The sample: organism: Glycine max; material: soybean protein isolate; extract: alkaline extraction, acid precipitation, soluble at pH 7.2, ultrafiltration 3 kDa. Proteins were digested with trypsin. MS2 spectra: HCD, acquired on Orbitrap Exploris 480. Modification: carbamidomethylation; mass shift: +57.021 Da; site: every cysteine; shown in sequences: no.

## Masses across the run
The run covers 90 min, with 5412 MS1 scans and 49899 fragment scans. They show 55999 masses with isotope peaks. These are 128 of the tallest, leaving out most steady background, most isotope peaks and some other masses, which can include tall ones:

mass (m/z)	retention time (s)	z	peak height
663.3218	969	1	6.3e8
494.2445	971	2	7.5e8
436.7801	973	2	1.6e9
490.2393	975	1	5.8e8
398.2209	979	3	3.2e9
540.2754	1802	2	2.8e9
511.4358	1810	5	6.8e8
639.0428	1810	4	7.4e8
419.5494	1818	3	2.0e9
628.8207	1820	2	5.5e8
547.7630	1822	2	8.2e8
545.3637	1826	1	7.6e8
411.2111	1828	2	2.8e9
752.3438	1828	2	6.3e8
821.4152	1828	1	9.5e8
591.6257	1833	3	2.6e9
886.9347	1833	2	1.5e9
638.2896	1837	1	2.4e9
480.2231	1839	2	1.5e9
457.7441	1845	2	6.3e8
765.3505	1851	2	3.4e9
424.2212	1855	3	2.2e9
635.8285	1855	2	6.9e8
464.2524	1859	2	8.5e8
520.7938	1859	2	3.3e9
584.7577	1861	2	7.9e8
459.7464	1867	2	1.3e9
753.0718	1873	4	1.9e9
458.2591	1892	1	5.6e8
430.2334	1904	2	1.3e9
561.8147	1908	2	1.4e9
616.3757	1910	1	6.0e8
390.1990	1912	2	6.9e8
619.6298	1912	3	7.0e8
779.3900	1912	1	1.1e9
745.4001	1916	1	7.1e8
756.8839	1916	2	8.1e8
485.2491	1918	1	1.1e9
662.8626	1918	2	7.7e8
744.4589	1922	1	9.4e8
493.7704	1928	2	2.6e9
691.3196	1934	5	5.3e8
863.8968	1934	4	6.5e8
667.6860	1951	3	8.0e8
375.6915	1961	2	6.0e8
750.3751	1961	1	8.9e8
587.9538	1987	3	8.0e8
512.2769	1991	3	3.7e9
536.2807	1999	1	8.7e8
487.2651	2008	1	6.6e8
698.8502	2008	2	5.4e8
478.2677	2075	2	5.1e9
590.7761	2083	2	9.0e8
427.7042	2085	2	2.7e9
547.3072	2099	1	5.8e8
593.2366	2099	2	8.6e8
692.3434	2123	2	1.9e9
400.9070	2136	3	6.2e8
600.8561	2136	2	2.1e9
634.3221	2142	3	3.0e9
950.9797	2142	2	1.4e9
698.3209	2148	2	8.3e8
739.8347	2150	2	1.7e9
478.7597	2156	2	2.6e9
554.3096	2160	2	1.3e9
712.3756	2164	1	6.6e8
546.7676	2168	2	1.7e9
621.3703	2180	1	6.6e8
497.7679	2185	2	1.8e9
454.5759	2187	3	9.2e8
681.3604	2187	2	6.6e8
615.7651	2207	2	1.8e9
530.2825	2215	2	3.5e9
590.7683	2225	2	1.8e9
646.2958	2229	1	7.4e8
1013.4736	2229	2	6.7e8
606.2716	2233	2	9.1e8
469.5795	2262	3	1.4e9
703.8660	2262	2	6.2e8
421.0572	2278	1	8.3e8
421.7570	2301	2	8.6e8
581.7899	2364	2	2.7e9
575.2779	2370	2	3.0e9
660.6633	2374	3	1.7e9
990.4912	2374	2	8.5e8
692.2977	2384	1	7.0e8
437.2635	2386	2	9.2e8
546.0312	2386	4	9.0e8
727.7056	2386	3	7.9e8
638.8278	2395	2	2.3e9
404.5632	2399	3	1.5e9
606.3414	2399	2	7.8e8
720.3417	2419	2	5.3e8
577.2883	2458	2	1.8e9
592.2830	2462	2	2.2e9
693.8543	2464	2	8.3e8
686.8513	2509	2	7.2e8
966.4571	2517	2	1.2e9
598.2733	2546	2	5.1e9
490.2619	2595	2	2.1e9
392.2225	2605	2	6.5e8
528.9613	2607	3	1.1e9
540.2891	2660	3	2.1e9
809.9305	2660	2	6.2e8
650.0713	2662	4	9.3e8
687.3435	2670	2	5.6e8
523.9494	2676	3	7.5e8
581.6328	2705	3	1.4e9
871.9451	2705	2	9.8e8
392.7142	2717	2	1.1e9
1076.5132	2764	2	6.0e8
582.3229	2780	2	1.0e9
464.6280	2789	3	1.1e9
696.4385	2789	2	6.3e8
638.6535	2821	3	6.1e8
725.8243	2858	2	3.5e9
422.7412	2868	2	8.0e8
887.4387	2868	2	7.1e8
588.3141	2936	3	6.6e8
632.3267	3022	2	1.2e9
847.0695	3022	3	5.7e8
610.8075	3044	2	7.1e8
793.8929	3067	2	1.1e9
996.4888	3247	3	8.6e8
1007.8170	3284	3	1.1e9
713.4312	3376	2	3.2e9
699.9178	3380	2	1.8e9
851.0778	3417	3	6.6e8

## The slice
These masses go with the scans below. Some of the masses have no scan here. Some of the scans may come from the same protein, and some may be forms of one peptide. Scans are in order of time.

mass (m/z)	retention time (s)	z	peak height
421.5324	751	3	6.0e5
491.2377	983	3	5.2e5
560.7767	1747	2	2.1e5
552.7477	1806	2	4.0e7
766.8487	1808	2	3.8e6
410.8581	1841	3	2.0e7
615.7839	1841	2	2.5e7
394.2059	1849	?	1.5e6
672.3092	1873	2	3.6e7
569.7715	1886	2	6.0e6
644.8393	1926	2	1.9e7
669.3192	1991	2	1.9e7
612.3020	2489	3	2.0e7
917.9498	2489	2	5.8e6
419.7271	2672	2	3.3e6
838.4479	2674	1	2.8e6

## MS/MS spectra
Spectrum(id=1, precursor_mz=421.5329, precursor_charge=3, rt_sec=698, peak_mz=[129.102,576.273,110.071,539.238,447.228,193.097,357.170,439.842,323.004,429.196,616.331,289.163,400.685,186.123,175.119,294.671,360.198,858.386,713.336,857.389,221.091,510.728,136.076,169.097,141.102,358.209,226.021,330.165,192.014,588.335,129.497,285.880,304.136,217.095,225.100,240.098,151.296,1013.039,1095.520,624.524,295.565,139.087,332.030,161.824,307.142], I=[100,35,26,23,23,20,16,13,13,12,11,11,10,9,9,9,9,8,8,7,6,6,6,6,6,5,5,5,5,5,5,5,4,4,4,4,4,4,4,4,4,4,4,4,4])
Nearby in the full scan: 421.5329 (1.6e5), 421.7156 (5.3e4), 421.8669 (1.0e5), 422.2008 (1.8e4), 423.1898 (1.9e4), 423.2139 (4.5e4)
Ranking:
- GKGYGSHESAGGR (confidence 99%)
Source protein: Late embryogenesis abundant protein ECP63-like domain-containing protein (LOC100786618, I1L957)
Fragment matches: 110.071 (H immonium); 136.076 (Y immonium); 169.097 (b2-NH3); 175.119 (y1); 186.123 (b2); 193.097 (internal GY-CO); 221.091 (internal GY); 225.100 (internal SH); 289.163 (y3); 357.170 (y7^2); 360.198 (y4); 400.685 (y8^2); 429.196 (y9^2); 447.228 (y5); 510.728 (y10^2); 539.238 (y11^2); 576.273 (y6); 713.336 (y7); 857.389 (y9)

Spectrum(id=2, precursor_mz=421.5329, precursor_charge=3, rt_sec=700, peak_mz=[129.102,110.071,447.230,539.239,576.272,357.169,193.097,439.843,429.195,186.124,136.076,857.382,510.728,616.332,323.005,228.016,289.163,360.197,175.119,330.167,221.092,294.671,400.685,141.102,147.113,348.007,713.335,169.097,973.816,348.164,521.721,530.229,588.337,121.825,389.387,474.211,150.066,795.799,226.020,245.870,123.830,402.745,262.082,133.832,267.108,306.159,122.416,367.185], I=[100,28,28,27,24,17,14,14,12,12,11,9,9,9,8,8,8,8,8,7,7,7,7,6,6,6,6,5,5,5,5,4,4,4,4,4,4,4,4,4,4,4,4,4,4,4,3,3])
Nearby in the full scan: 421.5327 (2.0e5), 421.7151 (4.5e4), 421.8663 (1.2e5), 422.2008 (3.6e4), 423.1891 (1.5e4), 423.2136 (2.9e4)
The same precursor as scan 1 and at about the same time. Recurring here: scan 1's y6, y7, y7^2, y8^2, y9, y9^2, y10^2 and y11^2.
Ranking:
- GKGYGSHESAGGR (confidence 99%)
Source protein: Late embryogenesis abundant protein ECP63-like domain-containing protein (LOC100786618, I1L957)
Fragment matches: 110.071 (H immonium); 136.076 (Y immonium); 169.097 (b2-NH3); 175.119 (y1); 186.124 (b2); 193.097 (internal GY-CO); 221.092 (internal GY); 267.108 (internal HE); 289.163 (y3); 348.164 (y7-H2O^2); 357.169 (y7^2); 360.197 (y4); 400.685 (y8^2); 429.195 (y9^2); 447.230 (y5); 510.728 (y10^2); 530.229 (y11-H2O^2); 539.239 (y11^2); 576.272 (y6); 713.335 (y7); 857.382 (y9)

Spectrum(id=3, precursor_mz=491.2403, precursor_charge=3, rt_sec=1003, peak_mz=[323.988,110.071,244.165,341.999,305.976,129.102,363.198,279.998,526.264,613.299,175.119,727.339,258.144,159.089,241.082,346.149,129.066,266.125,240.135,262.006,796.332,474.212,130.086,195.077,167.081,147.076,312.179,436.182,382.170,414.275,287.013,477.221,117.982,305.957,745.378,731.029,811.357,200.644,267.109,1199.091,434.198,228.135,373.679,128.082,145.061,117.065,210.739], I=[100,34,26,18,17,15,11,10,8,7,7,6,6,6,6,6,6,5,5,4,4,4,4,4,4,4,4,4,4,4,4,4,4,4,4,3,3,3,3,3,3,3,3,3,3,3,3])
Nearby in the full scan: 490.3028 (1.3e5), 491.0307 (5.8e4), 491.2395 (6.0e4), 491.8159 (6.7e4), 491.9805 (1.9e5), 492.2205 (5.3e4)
Ranking:
- KEPSTTTNSYSTR (confidence 90%)
Source protein: Late embryogenesis abundant protein ECP63-like domain-containing protein (LOC100786618, I1L957)
Fragment matches: 175.119 (y1); 240.135 (b2-H2O); 258.144 (b2); 363.198 (y3); 526.264 (y4); 613.299 (y5); 727.339 (y6); 745.378 (b7); 811.357 (y7-NH3)

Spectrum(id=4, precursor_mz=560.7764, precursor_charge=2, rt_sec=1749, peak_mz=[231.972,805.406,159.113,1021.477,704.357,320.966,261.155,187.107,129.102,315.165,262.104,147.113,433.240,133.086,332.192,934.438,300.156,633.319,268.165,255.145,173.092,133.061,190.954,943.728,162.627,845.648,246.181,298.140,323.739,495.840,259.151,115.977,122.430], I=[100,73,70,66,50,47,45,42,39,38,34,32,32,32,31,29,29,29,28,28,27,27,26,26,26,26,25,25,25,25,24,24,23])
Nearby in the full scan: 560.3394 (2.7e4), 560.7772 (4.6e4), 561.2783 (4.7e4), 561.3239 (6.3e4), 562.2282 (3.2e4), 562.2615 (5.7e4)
Ranking:
- VSETAEATANK (confidence 99%)
Source protein: Late embryogenesis abundant protein ECP63-like domain-containing protein (LOC100786618, I1L957)
Fragment matches: 129.102 (y1-H2O); 147.113 (y1); 159.113 (a2); 173.092 (internal TA); 187.107 (b2); 261.155 (y2); 298.140 (b3-H2O); 315.165 (y3-NH3); 332.192 (y3); 433.240 (y4); 633.319 (y6); 704.357 (y7); 805.406 (y8); 934.438 (y9); 1021.477 (y10)

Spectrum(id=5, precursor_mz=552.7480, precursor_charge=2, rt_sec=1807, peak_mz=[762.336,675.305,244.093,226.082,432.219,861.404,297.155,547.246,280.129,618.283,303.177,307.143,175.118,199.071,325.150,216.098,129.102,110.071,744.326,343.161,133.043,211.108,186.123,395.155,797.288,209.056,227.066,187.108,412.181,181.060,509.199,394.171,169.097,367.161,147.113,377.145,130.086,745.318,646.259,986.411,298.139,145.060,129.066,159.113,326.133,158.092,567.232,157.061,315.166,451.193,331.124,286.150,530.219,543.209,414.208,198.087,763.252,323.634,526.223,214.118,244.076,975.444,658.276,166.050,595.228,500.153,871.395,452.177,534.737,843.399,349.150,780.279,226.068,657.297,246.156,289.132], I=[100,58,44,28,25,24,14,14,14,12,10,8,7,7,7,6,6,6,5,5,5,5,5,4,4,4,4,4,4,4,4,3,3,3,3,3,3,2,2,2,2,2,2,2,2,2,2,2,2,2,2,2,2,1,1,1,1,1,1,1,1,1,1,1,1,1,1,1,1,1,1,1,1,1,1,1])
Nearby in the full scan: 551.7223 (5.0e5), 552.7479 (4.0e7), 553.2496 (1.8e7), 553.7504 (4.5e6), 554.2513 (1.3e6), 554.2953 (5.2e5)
Ranking:
- ENVSGADEGAR (confidence 99%)
Source protein: Late embryogenesis abundant protein ECP63-like domain-containing protein (LOC100786618, I1L957)
Fragment matches: 129.066 (internal GA); 145.060 (internal SG); 158.092 (y1-NH3); 159.113 (internal VS-CO); 169.097 (internal VS-H2O); 175.118 (y1); 186.123 (internal NV-CO); 187.108 (internal VS); 214.118 (internal NV); 216.098 (a2); 226.082 (b2-H2O); 227.066 (b2-NH3); 244.093 (b2); 246.156 (y2); 286.150 (y3-NH3); 303.177 (y3); 315.166 (a3); 325.150 (b3-H2O); 326.133 (b3-NH3); 331.124 (internal SGAD); 343.161 (b3); 412.181 (b4-H2O); 414.208 (y4-H2O); 432.219 (y4); 530.219 (y5-NH3); 547.246 (y5); 618.283 (y6); 657.297 (y7-H2O); 658.276 (y7-NH3); 675.305 (y7); 744.326 (y8-H2O); 762.336 (y8); 843.399 (y9-H2O); 861.404 (y9); 975.444 (y10)

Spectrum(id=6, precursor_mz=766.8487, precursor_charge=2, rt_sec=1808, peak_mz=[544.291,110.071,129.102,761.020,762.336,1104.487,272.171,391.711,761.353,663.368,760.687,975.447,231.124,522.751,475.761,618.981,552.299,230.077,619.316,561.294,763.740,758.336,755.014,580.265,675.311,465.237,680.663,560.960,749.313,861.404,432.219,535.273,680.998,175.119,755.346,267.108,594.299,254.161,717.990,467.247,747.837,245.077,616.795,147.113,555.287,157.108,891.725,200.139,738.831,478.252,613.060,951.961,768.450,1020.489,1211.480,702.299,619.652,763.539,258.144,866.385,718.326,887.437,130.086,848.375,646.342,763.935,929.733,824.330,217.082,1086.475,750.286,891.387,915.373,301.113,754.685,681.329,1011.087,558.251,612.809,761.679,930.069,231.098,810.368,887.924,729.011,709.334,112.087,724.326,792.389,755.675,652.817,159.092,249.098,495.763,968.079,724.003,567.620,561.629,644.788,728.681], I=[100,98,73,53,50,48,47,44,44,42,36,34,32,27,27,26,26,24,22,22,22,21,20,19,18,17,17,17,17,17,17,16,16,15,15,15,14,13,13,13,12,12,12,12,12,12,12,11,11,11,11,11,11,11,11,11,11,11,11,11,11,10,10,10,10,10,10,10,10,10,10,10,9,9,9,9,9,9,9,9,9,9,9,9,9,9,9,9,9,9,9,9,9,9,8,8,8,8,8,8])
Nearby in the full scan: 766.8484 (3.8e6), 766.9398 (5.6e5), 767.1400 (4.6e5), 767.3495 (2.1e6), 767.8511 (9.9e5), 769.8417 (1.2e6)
Against scan 5, the neutral mass is about 428.20 Da heavier. Shared peaks include scan 5's y1, y4, y8, y9 and y10.
Ranking:
- DNAKENVSGADEGAR (confidence 99%)
Source protein: Late embryogenesis abundant protein ECP63-like domain-containing protein (LOC100786618, I1L957)
Fragment matches: 112.087 (R-NH3 immonium); 157.108 (y1-H2O); 175.119 (y1); 230.077 (b2); 301.113 (b3); 432.219 (y4); 558.251 (b5); 616.795 (y12^2); 709.334 (y14^2); 758.336 (prec-NH3^2); 762.336 (y8); 861.404 (y9); 975.447 (y10); 1086.475 (y11-H2O); 1104.487 (y11)

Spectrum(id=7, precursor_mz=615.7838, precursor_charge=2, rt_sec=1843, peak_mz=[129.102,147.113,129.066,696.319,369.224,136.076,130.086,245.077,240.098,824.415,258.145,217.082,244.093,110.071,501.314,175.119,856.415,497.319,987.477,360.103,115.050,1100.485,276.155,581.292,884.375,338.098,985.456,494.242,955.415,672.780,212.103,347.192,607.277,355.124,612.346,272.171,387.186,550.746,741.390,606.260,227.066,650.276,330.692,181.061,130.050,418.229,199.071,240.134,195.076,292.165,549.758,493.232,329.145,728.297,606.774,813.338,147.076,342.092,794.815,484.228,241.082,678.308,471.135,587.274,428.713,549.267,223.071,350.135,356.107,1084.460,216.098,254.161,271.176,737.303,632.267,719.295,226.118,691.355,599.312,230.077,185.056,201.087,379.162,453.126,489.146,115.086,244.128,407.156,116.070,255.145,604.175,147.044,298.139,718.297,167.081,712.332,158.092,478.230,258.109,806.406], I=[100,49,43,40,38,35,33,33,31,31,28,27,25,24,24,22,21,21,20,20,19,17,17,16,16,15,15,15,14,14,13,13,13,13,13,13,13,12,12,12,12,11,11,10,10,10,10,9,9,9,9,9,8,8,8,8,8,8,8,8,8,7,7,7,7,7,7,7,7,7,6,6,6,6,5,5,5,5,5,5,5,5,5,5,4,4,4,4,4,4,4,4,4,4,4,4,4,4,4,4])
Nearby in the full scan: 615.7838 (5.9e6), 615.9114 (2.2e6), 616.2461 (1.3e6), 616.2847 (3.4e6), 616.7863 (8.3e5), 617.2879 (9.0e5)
Ranking:
- GGEYKDYAAEK (confidence 99%)
Source protein: Late embryogenesis abundant protein ECP63-like domain-containing protein (LOC100786618, I1L957)
Fragment matches: 115.050 (b2); 129.102 (y1-H2O); 130.086 (y1-NH3); 136.076 (Y immonium); 147.113 (y1); 216.098 (a3); 244.093 (b3); 258.145 (y2-H2O); 276.155 (y2); 347.192 (y3); 350.135 (internal GEY); 379.162 (a4); 407.156 (b4); 418.229 (y4); 478.230 (internal GEYK); 494.242 (y8^2); 549.758 (y9-H2O^2); 581.292 (y5); 587.274 (y10^2); 606.774 (prec-H2O^2); 607.277 (prec-NH3^2); 632.267 (b6-H2O); 650.276 (b6); 678.308 (y6-H2O); 696.319 (y6); 806.406 (y7-H2O); 813.338 (b7); 824.415 (y7); 884.375 (b8); 955.415 (b9); 987.477 (y8); 1084.460 (b10)

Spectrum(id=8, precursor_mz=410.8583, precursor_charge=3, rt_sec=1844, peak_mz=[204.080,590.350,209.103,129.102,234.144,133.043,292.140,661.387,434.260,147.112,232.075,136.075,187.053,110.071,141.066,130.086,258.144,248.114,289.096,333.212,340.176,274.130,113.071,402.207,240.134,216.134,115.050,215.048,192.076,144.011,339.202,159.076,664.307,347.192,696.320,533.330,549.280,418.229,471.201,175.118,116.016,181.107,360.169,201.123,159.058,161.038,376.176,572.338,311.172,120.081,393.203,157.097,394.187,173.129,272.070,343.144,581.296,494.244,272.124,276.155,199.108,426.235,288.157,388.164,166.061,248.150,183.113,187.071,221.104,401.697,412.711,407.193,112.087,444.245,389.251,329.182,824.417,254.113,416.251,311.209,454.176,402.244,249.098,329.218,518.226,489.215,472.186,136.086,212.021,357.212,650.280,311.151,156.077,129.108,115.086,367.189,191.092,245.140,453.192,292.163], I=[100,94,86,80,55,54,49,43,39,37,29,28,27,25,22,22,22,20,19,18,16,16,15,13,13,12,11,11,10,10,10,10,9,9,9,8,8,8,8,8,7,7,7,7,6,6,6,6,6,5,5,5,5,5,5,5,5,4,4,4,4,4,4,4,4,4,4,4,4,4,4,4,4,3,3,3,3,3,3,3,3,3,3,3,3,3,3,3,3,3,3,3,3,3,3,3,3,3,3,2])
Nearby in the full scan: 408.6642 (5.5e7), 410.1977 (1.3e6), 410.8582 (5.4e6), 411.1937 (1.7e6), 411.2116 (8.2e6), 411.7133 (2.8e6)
The same neutral mass as scan 7, in a different charge state and at about the same time. Shared peaks include that scan's y1, y2, y3, y4, y5, y6, y7 and y8^2.
Ranking:
- GGEYKDYAAEK (confidence 90%)
Source protein: Late embryogenesis abundant protein ECP63-like domain-containing protein (LOC100786618, I1L957)
Fragment matches: 115.050 (b2); 129.102 (y1-H2O); 130.086 (y1-NH3); 136.075 (Y immonium); 147.112 (y1); 258.144 (y2-H2O); 276.155 (y2); 329.182 (y3-H2O); 347.192 (y3); 412.711 (y7^2); 418.229 (y4); 494.244 (y8^2); 518.226 (b5-NH3); 581.296 (y5); 650.280 (b6); 696.320 (y6); 824.417 (y7)
Probably co-isolated: CAGVTVSK [z=2] - 232.075 (b2); 234.144 (y2); 289.096 (b3); 333.212 (y3); 388.164 (b4); 434.260 (y4); 489.215 (b5); 533.330 (y5); 590.350 (y6); 661.387 (y7)

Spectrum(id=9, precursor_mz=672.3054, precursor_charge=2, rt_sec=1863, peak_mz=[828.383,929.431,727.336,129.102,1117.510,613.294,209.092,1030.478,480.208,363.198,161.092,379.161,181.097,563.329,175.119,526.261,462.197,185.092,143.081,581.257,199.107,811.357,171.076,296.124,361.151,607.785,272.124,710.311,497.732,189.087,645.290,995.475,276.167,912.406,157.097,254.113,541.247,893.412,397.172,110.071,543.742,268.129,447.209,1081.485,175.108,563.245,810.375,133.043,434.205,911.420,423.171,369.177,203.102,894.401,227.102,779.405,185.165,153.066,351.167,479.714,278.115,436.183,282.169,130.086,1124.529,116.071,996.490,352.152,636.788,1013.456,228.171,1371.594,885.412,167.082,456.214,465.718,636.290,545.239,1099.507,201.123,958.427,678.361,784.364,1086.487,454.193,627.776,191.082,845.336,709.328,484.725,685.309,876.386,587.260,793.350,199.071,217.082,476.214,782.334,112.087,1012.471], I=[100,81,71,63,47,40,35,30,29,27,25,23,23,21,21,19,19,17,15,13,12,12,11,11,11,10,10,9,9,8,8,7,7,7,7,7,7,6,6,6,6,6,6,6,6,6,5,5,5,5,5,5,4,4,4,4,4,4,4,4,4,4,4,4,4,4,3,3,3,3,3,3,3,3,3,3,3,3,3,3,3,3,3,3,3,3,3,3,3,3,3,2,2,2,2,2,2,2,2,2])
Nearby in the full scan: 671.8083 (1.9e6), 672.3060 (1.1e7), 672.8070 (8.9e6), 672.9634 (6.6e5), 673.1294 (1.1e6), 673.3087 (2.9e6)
Against scan 3, this peptide measures about 128.10 Da lighter. Shared peaks include scan 3's y1, y3, y4, y5 and y6.
Ranking:
- EPSTTTNSYSTR (confidence 99%)
Source protein: Late embryogenesis abundant protein ECP63-like domain-containing protein (LOC100786618, I1L957)
Fragment matches: 112.087 (R-NH3 immonium); 157.097 (internal PS-CO); 161.092 (internal ST-CO); 167.082 (internal PS-H2O); 171.076 (internal ST-H2O); 175.108 (internal TT-CO); 175.119 (y1); 185.092 (internal PS); 189.087 (internal ST); 199.107 (a2); 203.102 (internal TT); 209.092 (b2-H2O); 227.102 (b2); 276.167 (y2); 296.124 (b3-H2O); 352.152 (internal YST); 363.198 (y3); 397.172 (b4-H2O); 456.214 (y8-H2O^2); 526.261 (y4); 607.785 (y11^2); 613.294 (y5); 709.328 (y6-H2O); 710.311 (y6-NH3); 727.336 (y6); 810.375 (y7-H2O); 811.357 (y7-NH3); 828.383 (y7); 911.420 (y8-H2O); 912.406 (y8-NH3); 929.431 (y8); 1012.471 (y9-H2O); 1013.456 (y9-NH3); 1030.478 (y9); 1099.507 (y10-H2O); 1117.510 (y10)

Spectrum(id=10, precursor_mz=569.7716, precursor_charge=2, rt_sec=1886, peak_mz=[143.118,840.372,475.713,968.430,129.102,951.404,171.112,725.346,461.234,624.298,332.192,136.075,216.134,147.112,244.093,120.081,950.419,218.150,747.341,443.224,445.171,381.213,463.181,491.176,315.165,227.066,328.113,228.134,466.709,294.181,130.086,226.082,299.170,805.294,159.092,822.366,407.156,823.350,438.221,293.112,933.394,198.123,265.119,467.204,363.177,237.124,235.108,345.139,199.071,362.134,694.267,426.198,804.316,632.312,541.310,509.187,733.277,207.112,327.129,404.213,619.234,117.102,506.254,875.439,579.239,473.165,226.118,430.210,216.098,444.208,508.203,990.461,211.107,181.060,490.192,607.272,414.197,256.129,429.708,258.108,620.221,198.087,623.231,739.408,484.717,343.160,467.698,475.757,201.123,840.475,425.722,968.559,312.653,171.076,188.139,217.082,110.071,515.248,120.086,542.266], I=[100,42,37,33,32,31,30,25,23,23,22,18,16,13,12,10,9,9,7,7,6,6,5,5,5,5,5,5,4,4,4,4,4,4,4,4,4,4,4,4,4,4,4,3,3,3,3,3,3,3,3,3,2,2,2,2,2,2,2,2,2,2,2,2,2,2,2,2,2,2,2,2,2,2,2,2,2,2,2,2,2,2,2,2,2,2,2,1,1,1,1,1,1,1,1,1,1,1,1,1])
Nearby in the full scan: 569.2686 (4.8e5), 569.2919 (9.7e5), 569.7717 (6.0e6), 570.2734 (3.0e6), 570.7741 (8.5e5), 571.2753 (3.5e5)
Ranking:
- AVQDTYENAK (confidence 99%)
Source protein: Late embryogenesis abundant protein ECP63-like domain-containing protein (LOC100786618, I1L957)
Fragment matches: 129.102 (y1-H2O); 130.086 (y1-NH3); 136.075 (Y immonium); 143.118 (a2); 147.112 (y1); 171.112 (b2); 199.071 (internal DT-H2O); 201.123 (y2-NH3); 216.098 (internal QD-CO); 217.082 (internal DT); 218.150 (y2); 228.134 (internal VQ); 237.124 (internal TY-CO); 244.093 (internal QD); 265.119 (internal TY); 293.112 (internal YE); 299.170 (b3); 312.653 (y5^2); 315.165 (y3-NH3); 327.129 (internal QDT-H2O); 332.192 (y3); 343.160 (internal VQD); 345.139 (internal QDT); 363.177 (y6^2); 407.156 (internal YEN); 414.197 (b4); 443.224 (y4-H2O); 444.208 (y4-NH3); 461.234 (y4); 475.713 (y8-H2O^2); 484.717 (y8^2); 508.203 (internal QDTY); 509.187 (internal DTYE); 515.248 (b5); 607.272 (y5-NH3); 624.298 (y5); 725.346 (y6); 822.366 (y7-H2O); 823.350 (y7-NH3); 840.372 (y7); 950.419 (y8-H2O); 951.404 (y8-NH3); 968.430 (y8)

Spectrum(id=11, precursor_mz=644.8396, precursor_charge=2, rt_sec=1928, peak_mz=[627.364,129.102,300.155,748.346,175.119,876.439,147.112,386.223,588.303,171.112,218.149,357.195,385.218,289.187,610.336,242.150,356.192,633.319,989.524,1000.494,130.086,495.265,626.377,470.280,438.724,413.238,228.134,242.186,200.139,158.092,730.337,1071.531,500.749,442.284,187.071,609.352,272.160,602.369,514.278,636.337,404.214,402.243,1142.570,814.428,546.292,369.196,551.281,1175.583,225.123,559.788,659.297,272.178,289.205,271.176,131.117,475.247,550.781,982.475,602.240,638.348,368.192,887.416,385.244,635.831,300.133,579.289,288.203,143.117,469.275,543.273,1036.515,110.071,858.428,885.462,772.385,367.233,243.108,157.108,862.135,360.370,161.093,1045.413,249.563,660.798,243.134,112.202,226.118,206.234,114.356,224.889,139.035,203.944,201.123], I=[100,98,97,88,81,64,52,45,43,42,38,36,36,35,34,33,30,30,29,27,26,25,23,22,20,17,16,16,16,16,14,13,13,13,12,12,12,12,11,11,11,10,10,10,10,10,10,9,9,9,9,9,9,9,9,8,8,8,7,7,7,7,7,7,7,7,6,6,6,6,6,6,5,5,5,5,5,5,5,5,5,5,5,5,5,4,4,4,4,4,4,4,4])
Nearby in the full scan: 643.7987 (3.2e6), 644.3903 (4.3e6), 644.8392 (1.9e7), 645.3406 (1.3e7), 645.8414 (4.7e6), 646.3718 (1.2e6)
Ranking:
- LGELKDSAADAAK (confidence 99%)
Source protein: Late embryogenesis abundant protein ECP63-like domain-containing protein (LOC100786618, I1L957)
Fragment matches: 129.102 (y1-H2O); 130.086 (y1-NH3); 143.117 (a2); 147.112 (y1); 171.112 (b2); 187.071 (internal GE); 200.139 (y2-H2O); 201.123 (y2-NH3); 218.149 (y2); 225.123 (internal EL-H2O); 242.186 (internal LK); 243.134 (internal EL); 271.176 (y3-H2O); 272.160 (a3); 289.187 (y3); 300.155 (b3); 385.244 (a4); 404.214 (y4); 413.238 (b4); 438.724 (y9^2); 475.247 (y5); 495.265 (y10^2); 500.749 (b10^2); 546.292 (y6); 550.781 (y11-H2O^2); 551.281 (y11-H2O^2 isotope); 559.788 (y11^2); 579.289 (y12-H2O^2); 588.303 (y12^2); 633.319 (y7); 635.831 (prec-H2O^2); 638.348 (b6-H2O); 730.337 (y8-H2O); 748.346 (y8); 814.428 (b8); 858.428 (y9-H2O); 876.439 (y9); 885.462 (b9); 982.475 (b10-H2O); 989.524 (y10); 1000.494 (b10); 1071.531 (b11); 1142.570 (b12); 1175.583 (y12)

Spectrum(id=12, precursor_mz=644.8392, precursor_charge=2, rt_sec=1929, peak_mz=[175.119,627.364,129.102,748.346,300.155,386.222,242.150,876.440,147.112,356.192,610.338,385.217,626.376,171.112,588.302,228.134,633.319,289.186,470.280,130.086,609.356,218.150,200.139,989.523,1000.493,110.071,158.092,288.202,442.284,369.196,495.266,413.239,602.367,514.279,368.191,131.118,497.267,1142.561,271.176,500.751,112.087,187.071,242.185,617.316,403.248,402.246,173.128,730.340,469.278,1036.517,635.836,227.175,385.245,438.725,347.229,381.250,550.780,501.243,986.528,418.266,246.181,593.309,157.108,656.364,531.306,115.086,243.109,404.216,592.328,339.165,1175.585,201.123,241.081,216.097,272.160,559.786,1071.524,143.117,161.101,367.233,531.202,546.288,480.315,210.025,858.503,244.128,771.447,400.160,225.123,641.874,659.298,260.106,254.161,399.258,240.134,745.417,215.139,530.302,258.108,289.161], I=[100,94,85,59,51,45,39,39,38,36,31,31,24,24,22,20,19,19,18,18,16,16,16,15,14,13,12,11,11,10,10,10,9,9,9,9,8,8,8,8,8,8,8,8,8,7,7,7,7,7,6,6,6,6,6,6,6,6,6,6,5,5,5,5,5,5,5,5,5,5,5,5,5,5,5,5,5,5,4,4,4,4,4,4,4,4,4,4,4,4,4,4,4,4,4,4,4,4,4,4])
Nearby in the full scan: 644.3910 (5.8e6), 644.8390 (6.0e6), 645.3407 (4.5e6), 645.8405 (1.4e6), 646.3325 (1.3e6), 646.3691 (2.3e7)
Same precursor as scan 11 and at about the same time. The peaks in common include scan 11's y8, y9, y9^2, y10, y10^2, y11^2, y12 and y12^2.
Ranking:
- LGELKDSAADAAK (confidence 99%)
Source protein: Late embryogenesis abundant protein ECP63-like domain-containing protein (LOC100786618, I1L957)
Fragment matches: 129.102 (y1-H2O); 130.086 (y1-NH3); 143.117 (a2); 147.112 (y1); 171.112 (b2); 200.139 (y2-H2O); 201.123 (y2-NH3); 218.150 (y2); 258.108 (internal AAD); 271.176 (y3-H2O); 272.160 (a3); 289.186 (y3); 300.155 (b3); 385.245 (a4); 404.216 (y4); 413.239 (b4); 438.725 (y9^2); 495.266 (y10^2); 500.751 (b10^2); 546.288 (y6); 550.780 (y11-H2O^2); 559.786 (y11^2); 588.302 (y12^2); 633.319 (y7); 635.836 (prec-H2O^2); 656.364 (b6); 730.340 (y8-H2O); 748.346 (y8); 876.440 (y9); 989.523 (y10); 1000.493 (b10); 1071.524 (b11); 1142.561 (b12); 1175.585 (y12)

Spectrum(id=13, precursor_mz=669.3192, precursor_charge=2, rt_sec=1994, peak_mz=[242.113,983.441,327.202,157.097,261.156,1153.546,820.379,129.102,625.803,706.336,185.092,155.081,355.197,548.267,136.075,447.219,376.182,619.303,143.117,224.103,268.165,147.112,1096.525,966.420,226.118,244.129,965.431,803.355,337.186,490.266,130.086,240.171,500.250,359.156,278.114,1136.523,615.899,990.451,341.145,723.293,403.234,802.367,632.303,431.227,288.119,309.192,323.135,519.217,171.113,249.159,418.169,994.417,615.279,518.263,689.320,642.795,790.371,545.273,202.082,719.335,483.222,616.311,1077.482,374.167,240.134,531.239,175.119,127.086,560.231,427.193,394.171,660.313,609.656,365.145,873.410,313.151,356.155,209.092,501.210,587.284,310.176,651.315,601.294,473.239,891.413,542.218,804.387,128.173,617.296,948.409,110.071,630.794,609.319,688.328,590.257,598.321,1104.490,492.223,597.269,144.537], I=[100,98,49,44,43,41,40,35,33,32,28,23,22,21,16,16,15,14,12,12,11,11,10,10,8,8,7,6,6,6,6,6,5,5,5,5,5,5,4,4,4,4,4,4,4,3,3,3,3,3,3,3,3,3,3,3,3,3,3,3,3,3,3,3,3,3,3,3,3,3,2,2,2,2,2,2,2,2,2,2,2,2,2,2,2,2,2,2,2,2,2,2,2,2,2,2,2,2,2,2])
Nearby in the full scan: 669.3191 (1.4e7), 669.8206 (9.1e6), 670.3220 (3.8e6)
Ranking:
- SPGIYNSATADNK (confidence 99%)
Source protein: Late embryogenesis abundant protein ECP63-like domain-containing protein (LOC100786618, I1L957)
Fragment matches: 127.086 (internal PG-CO); 129.102 (y1-H2O); 130.086 (y1-NH3); 136.075 (Y immonium); 143.117 (internal GI-CO); 147.112 (y1); 155.081 (internal PG); 157.097 (a2); 171.113 (internal GI); 185.092 (b2); 202.082 (internal NS); 224.103 (b3-H2O); 242.113 (b3); 244.129 (y2-NH3); 261.156 (y2); 268.165 (internal PGI); 278.114 (internal YN); 288.119 (internal TAD); 327.202 (a4); 337.186 (b4-H2O); 355.197 (b4); 359.156 (y3-NH3); 365.145 (internal YNS); 374.167 (internal NSAT); 376.182 (y3); 431.227 (internal PGIY); 447.219 (y4); 483.222 (y9-H2O^2); 490.266 (a5); 492.223 (y9^2); 500.250 (b5-H2O); 518.263 (b5); 531.239 (y5-NH3); 545.273 (internal PGIYN); 548.267 (y5); 601.294 (y6-H2O); 615.279 (b6-NH3); 617.296 (y12-NH3^2); 619.303 (y6); 625.803 (y12^2); 632.303 (b6); 660.313 (prec-H2O^2); 688.328 (y7-H2O); 706.336 (y7); 719.335 (b7); 790.371 (b8); 802.367 (y8-H2O); 803.355 (y8-NH3); 820.379 (y8); 873.410 (b9-H2O); 891.413 (b9); 965.431 (y9-H2O); 966.420 (y9-NH3); 983.441 (y9); 1077.482 (b11); 1096.525 (y10); 1136.523 (y11-NH3); 1153.546 (y11)

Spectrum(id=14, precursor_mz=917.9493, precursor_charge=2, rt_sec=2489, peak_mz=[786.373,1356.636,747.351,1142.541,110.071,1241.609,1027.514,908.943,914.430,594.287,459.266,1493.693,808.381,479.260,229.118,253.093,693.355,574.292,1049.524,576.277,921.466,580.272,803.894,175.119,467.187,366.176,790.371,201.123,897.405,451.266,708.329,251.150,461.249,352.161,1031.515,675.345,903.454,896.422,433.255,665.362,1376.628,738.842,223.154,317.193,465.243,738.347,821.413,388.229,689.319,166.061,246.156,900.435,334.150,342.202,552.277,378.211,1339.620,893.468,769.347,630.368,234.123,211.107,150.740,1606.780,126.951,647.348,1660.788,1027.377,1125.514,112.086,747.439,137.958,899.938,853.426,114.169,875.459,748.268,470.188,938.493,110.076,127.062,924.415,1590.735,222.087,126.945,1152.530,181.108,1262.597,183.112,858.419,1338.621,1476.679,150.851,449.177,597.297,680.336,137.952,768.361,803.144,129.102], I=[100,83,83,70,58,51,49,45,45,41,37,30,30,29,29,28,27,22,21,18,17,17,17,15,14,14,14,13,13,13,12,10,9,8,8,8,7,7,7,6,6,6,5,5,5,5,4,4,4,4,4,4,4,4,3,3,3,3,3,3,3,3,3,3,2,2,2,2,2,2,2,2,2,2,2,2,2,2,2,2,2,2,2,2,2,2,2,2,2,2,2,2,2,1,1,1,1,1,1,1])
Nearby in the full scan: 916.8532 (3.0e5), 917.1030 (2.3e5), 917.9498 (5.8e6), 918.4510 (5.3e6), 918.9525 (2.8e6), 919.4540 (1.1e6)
Ranking:
- EVIHDVDIQPDDAAAAR (confidence 99%)
Source protein: Late embryogenesis abundant protein ECP63-like domain-containing protein (LOC100786618, I1L957)
Fragment matches: 110.071 (H immonium); 112.086 (R-NH3 immonium); 175.119 (y1); 201.123 (a2); 211.107 (b2-H2O); 223.154 (internal IH-CO); 229.118 (b2); 246.156 (y2); 251.150 (internal IH); 253.093 (internal HD); 317.193 (y3); 342.202 (b3); 352.161 (internal HDV); 366.176 (internal IHD); 388.229 (y4); 451.266 (a4); 459.266 (y5); 461.249 (b4-H2O); 465.243 (internal VIHD); 467.187 (internal HDVD); 470.188 (internal PDDAA); 479.260 (b4); 574.292 (y6); 576.277 (b5-H2O); 594.287 (b5); 665.362 (a6); 675.345 (b6-H2O); 689.319 (y7); 693.355 (b6); 738.347 (y14-H2O^2); 738.842 (y14-NH3^2); 747.351 (y14^2); 768.361 (y8-H2O); 769.347 (y8-NH3); 786.373 (y8); 790.371 (b7-H2O); 803.894 (y15^2); 808.381 (b7); 853.426 (y16^2); 893.468 (a8); 896.422 (y9-H2O); 897.405 (y9-NH3); 903.454 (b8-H2O); 908.943 (prec-H2O^2); 914.430 (y9); 921.466 (b8); 1027.514 (y10); 1031.515 (b9-H2O); 1049.524 (b9); 1125.514 (y11-NH3); 1142.541 (y11); 1241.609 (y12); 1338.621 (y13-H2O); 1339.620 (y13-NH3); 1356.636 (y13); 1376.628 (b12); 1476.679 (y14-NH3); 1493.693 (y14); 1606.780 (y15); 1660.788 (b16)

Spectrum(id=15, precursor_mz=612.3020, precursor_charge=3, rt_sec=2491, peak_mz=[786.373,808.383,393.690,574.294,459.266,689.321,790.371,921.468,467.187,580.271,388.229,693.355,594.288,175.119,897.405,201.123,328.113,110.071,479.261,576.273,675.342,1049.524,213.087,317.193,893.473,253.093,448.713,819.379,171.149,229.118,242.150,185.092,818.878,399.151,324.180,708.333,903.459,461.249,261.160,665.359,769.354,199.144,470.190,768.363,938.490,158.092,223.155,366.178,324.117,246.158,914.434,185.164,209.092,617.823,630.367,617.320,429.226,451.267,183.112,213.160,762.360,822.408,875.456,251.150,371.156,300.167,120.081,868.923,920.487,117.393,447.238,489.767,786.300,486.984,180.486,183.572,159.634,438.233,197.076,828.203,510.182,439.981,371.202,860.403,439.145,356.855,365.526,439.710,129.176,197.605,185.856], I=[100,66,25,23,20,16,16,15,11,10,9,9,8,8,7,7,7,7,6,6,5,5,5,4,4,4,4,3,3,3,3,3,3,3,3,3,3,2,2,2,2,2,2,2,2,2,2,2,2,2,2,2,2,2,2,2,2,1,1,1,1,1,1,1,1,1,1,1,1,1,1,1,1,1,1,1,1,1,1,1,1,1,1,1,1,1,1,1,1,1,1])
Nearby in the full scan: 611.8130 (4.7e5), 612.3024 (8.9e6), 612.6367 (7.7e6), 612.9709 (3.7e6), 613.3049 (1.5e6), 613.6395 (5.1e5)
Same neutral mass as scan 14, at another charge and at about the same time. Recurring here: scan 14's y2, y3, y4, y5, y6, y7, y8 and y9.
Ranking:
- EVIHDVDIQPDDAAAAR (confidence 99%)
Source protein: Late embryogenesis abundant protein ECP63-like domain-containing protein (LOC100786618, I1L957)
Fragment matches: 110.071 (H immonium); 158.092 (y1-NH3); 175.119 (y1); 185.092 (internal PD-CO); 185.164 (internal VI-CO); 201.123 (a2); 213.087 (internal PD); 213.160 (internal VI); 223.155 (internal IH-CO); 229.118 (b2); 242.150 (internal IQ); 246.158 (y2); 251.150 (internal IH); 253.093 (internal HD); 300.167 (y3-NH3); 317.193 (y3); 328.113 (internal PDD); 366.178 (internal IHD); 371.202 (y4-NH3); 388.229 (y4); 393.690 (y8^2); 399.151 (internal PDDA); 448.713 (y9-H2O^2); 451.267 (a4); 459.266 (y5); 461.249 (b4-H2O); 467.187 (internal HDVD); 470.190 (internal PDDAA); 479.261 (b4); 574.294 (y6); 576.273 (b5-H2O); 594.288 (b5); 665.359 (a6); 675.342 (b6-H2O); 689.321 (y7); 693.355 (b6); 768.363 (y8-H2O); 769.354 (y8-NH3); 786.373 (y8); 790.371 (b7-H2O); 808.383 (b7); 893.473 (a8); 897.405 (y9-NH3); 903.459 (b8-H2O); 914.434 (y9); 921.468 (b8); 1049.524 (b9)

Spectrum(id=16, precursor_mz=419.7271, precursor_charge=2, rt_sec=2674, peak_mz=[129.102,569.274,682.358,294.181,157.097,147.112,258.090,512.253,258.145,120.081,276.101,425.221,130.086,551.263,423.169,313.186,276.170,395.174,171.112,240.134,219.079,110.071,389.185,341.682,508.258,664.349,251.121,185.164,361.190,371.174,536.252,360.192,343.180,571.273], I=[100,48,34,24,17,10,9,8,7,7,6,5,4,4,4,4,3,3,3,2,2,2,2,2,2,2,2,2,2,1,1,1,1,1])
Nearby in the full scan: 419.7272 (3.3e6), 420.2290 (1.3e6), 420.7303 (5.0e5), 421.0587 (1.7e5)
Ranking:
- GVIGSMFK (confidence 99%)
Source protein: Late embryogenesis abundant protein ECP63-like domain-containing protein (LOC100786618, I1L957)
Fragment matches: 120.081 (F immonium); 129.102 (a2); 130.086 (y1-NH3); 147.112 (y1); 157.097 (b2); 171.112 (internal IG); 219.079 (internal SM); 240.134 (internal IGS-H2O); 258.090 (internal GSM-H2O); 258.145 (internal IGS); 276.101 (internal GSM); 276.170 (y2-H2O); 294.181 (y2); 341.682 (y6^2); 389.185 (internal IGSM); 423.169 (internal GSMF); 425.221 (y3); 512.253 (y4); 551.263 (y5-H2O); 569.274 (y5); 664.349 (y6-H2O); 682.358 (y6)

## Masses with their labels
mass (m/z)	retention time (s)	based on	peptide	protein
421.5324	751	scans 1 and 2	GKGYGSHESAGGR	Late embryogenesis abundant protein ECP63-like domain-containing protein (I1L957)
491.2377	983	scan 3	KEPSTTTNSYSTR	Late embryogenesis abundant protein ECP63-like domain-containing protein (I1L957)
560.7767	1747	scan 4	VSETAEATANK	Late embryogenesis abundant protein ECP63-like domain-containing protein (I1L957)
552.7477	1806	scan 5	ENVSGADEGAR	Late embryogenesis abundant protein ECP63-like domain-containing protein (I1L957)
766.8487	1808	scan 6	DNAKENVSGADEGAR	Late embryogenesis abundant protein ECP63-like domain-containing protein (I1L957)
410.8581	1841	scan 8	GGEYKDYAAEK	Late embryogenesis abundant protein ECP63-like domain-containing protein (I1L957)
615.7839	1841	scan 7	GGEYKDYAAEK	Late embryogenesis abundant protein ECP63-like domain-containing protein (I1L957)
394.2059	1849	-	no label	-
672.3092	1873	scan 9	EPSTTTNSYSTR	Late embryogenesis abundant protein ECP63-like domain-containing protein (I1L957)
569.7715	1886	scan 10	AVQDTYENAK	Late embryogenesis abundant protein ECP63-like domain-containing protein (I1L957)
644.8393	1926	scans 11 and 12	LGELKDSAADAAK	Late embryogenesis abundant protein ECP63-like domain-containing protein (I1L957)
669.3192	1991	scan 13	SPGIYNSATADNK	Late embryogenesis abundant protein ECP63-like domain-containing protein (I1L957)
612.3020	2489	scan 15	EVIHDVDIQPDDAAAAR	Late embryogenesis abundant protein ECP63-like domain-containing protein (I1L957)
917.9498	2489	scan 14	EVIHDVDIQPDDAAAAR	Late embryogenesis abundant protein ECP63-like domain-containing protein (I1L957)
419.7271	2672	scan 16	GVIGSMFK	Late embryogenesis abundant protein ECP63-like domain-containing protein (I1L957)
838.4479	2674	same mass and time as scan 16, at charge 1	GVIGSMFK	Late embryogenesis abundant protein ECP63-like domain-containing protein (I1L957)

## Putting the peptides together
- Scans 1, 2, 3, 4, 5, 6, 7, 8, 9, 10, 11, 12, 13, 14, 15 and 16: 12 peptides of Late embryogenesis abundant protein ECP63-like domain-containing protein (LOC100786618, I1L957). These scans cover residues 54-71, 78-107, 117-129, 222-232, 266-278, 295-305, 362-376 and 386-398 of its 449 residues.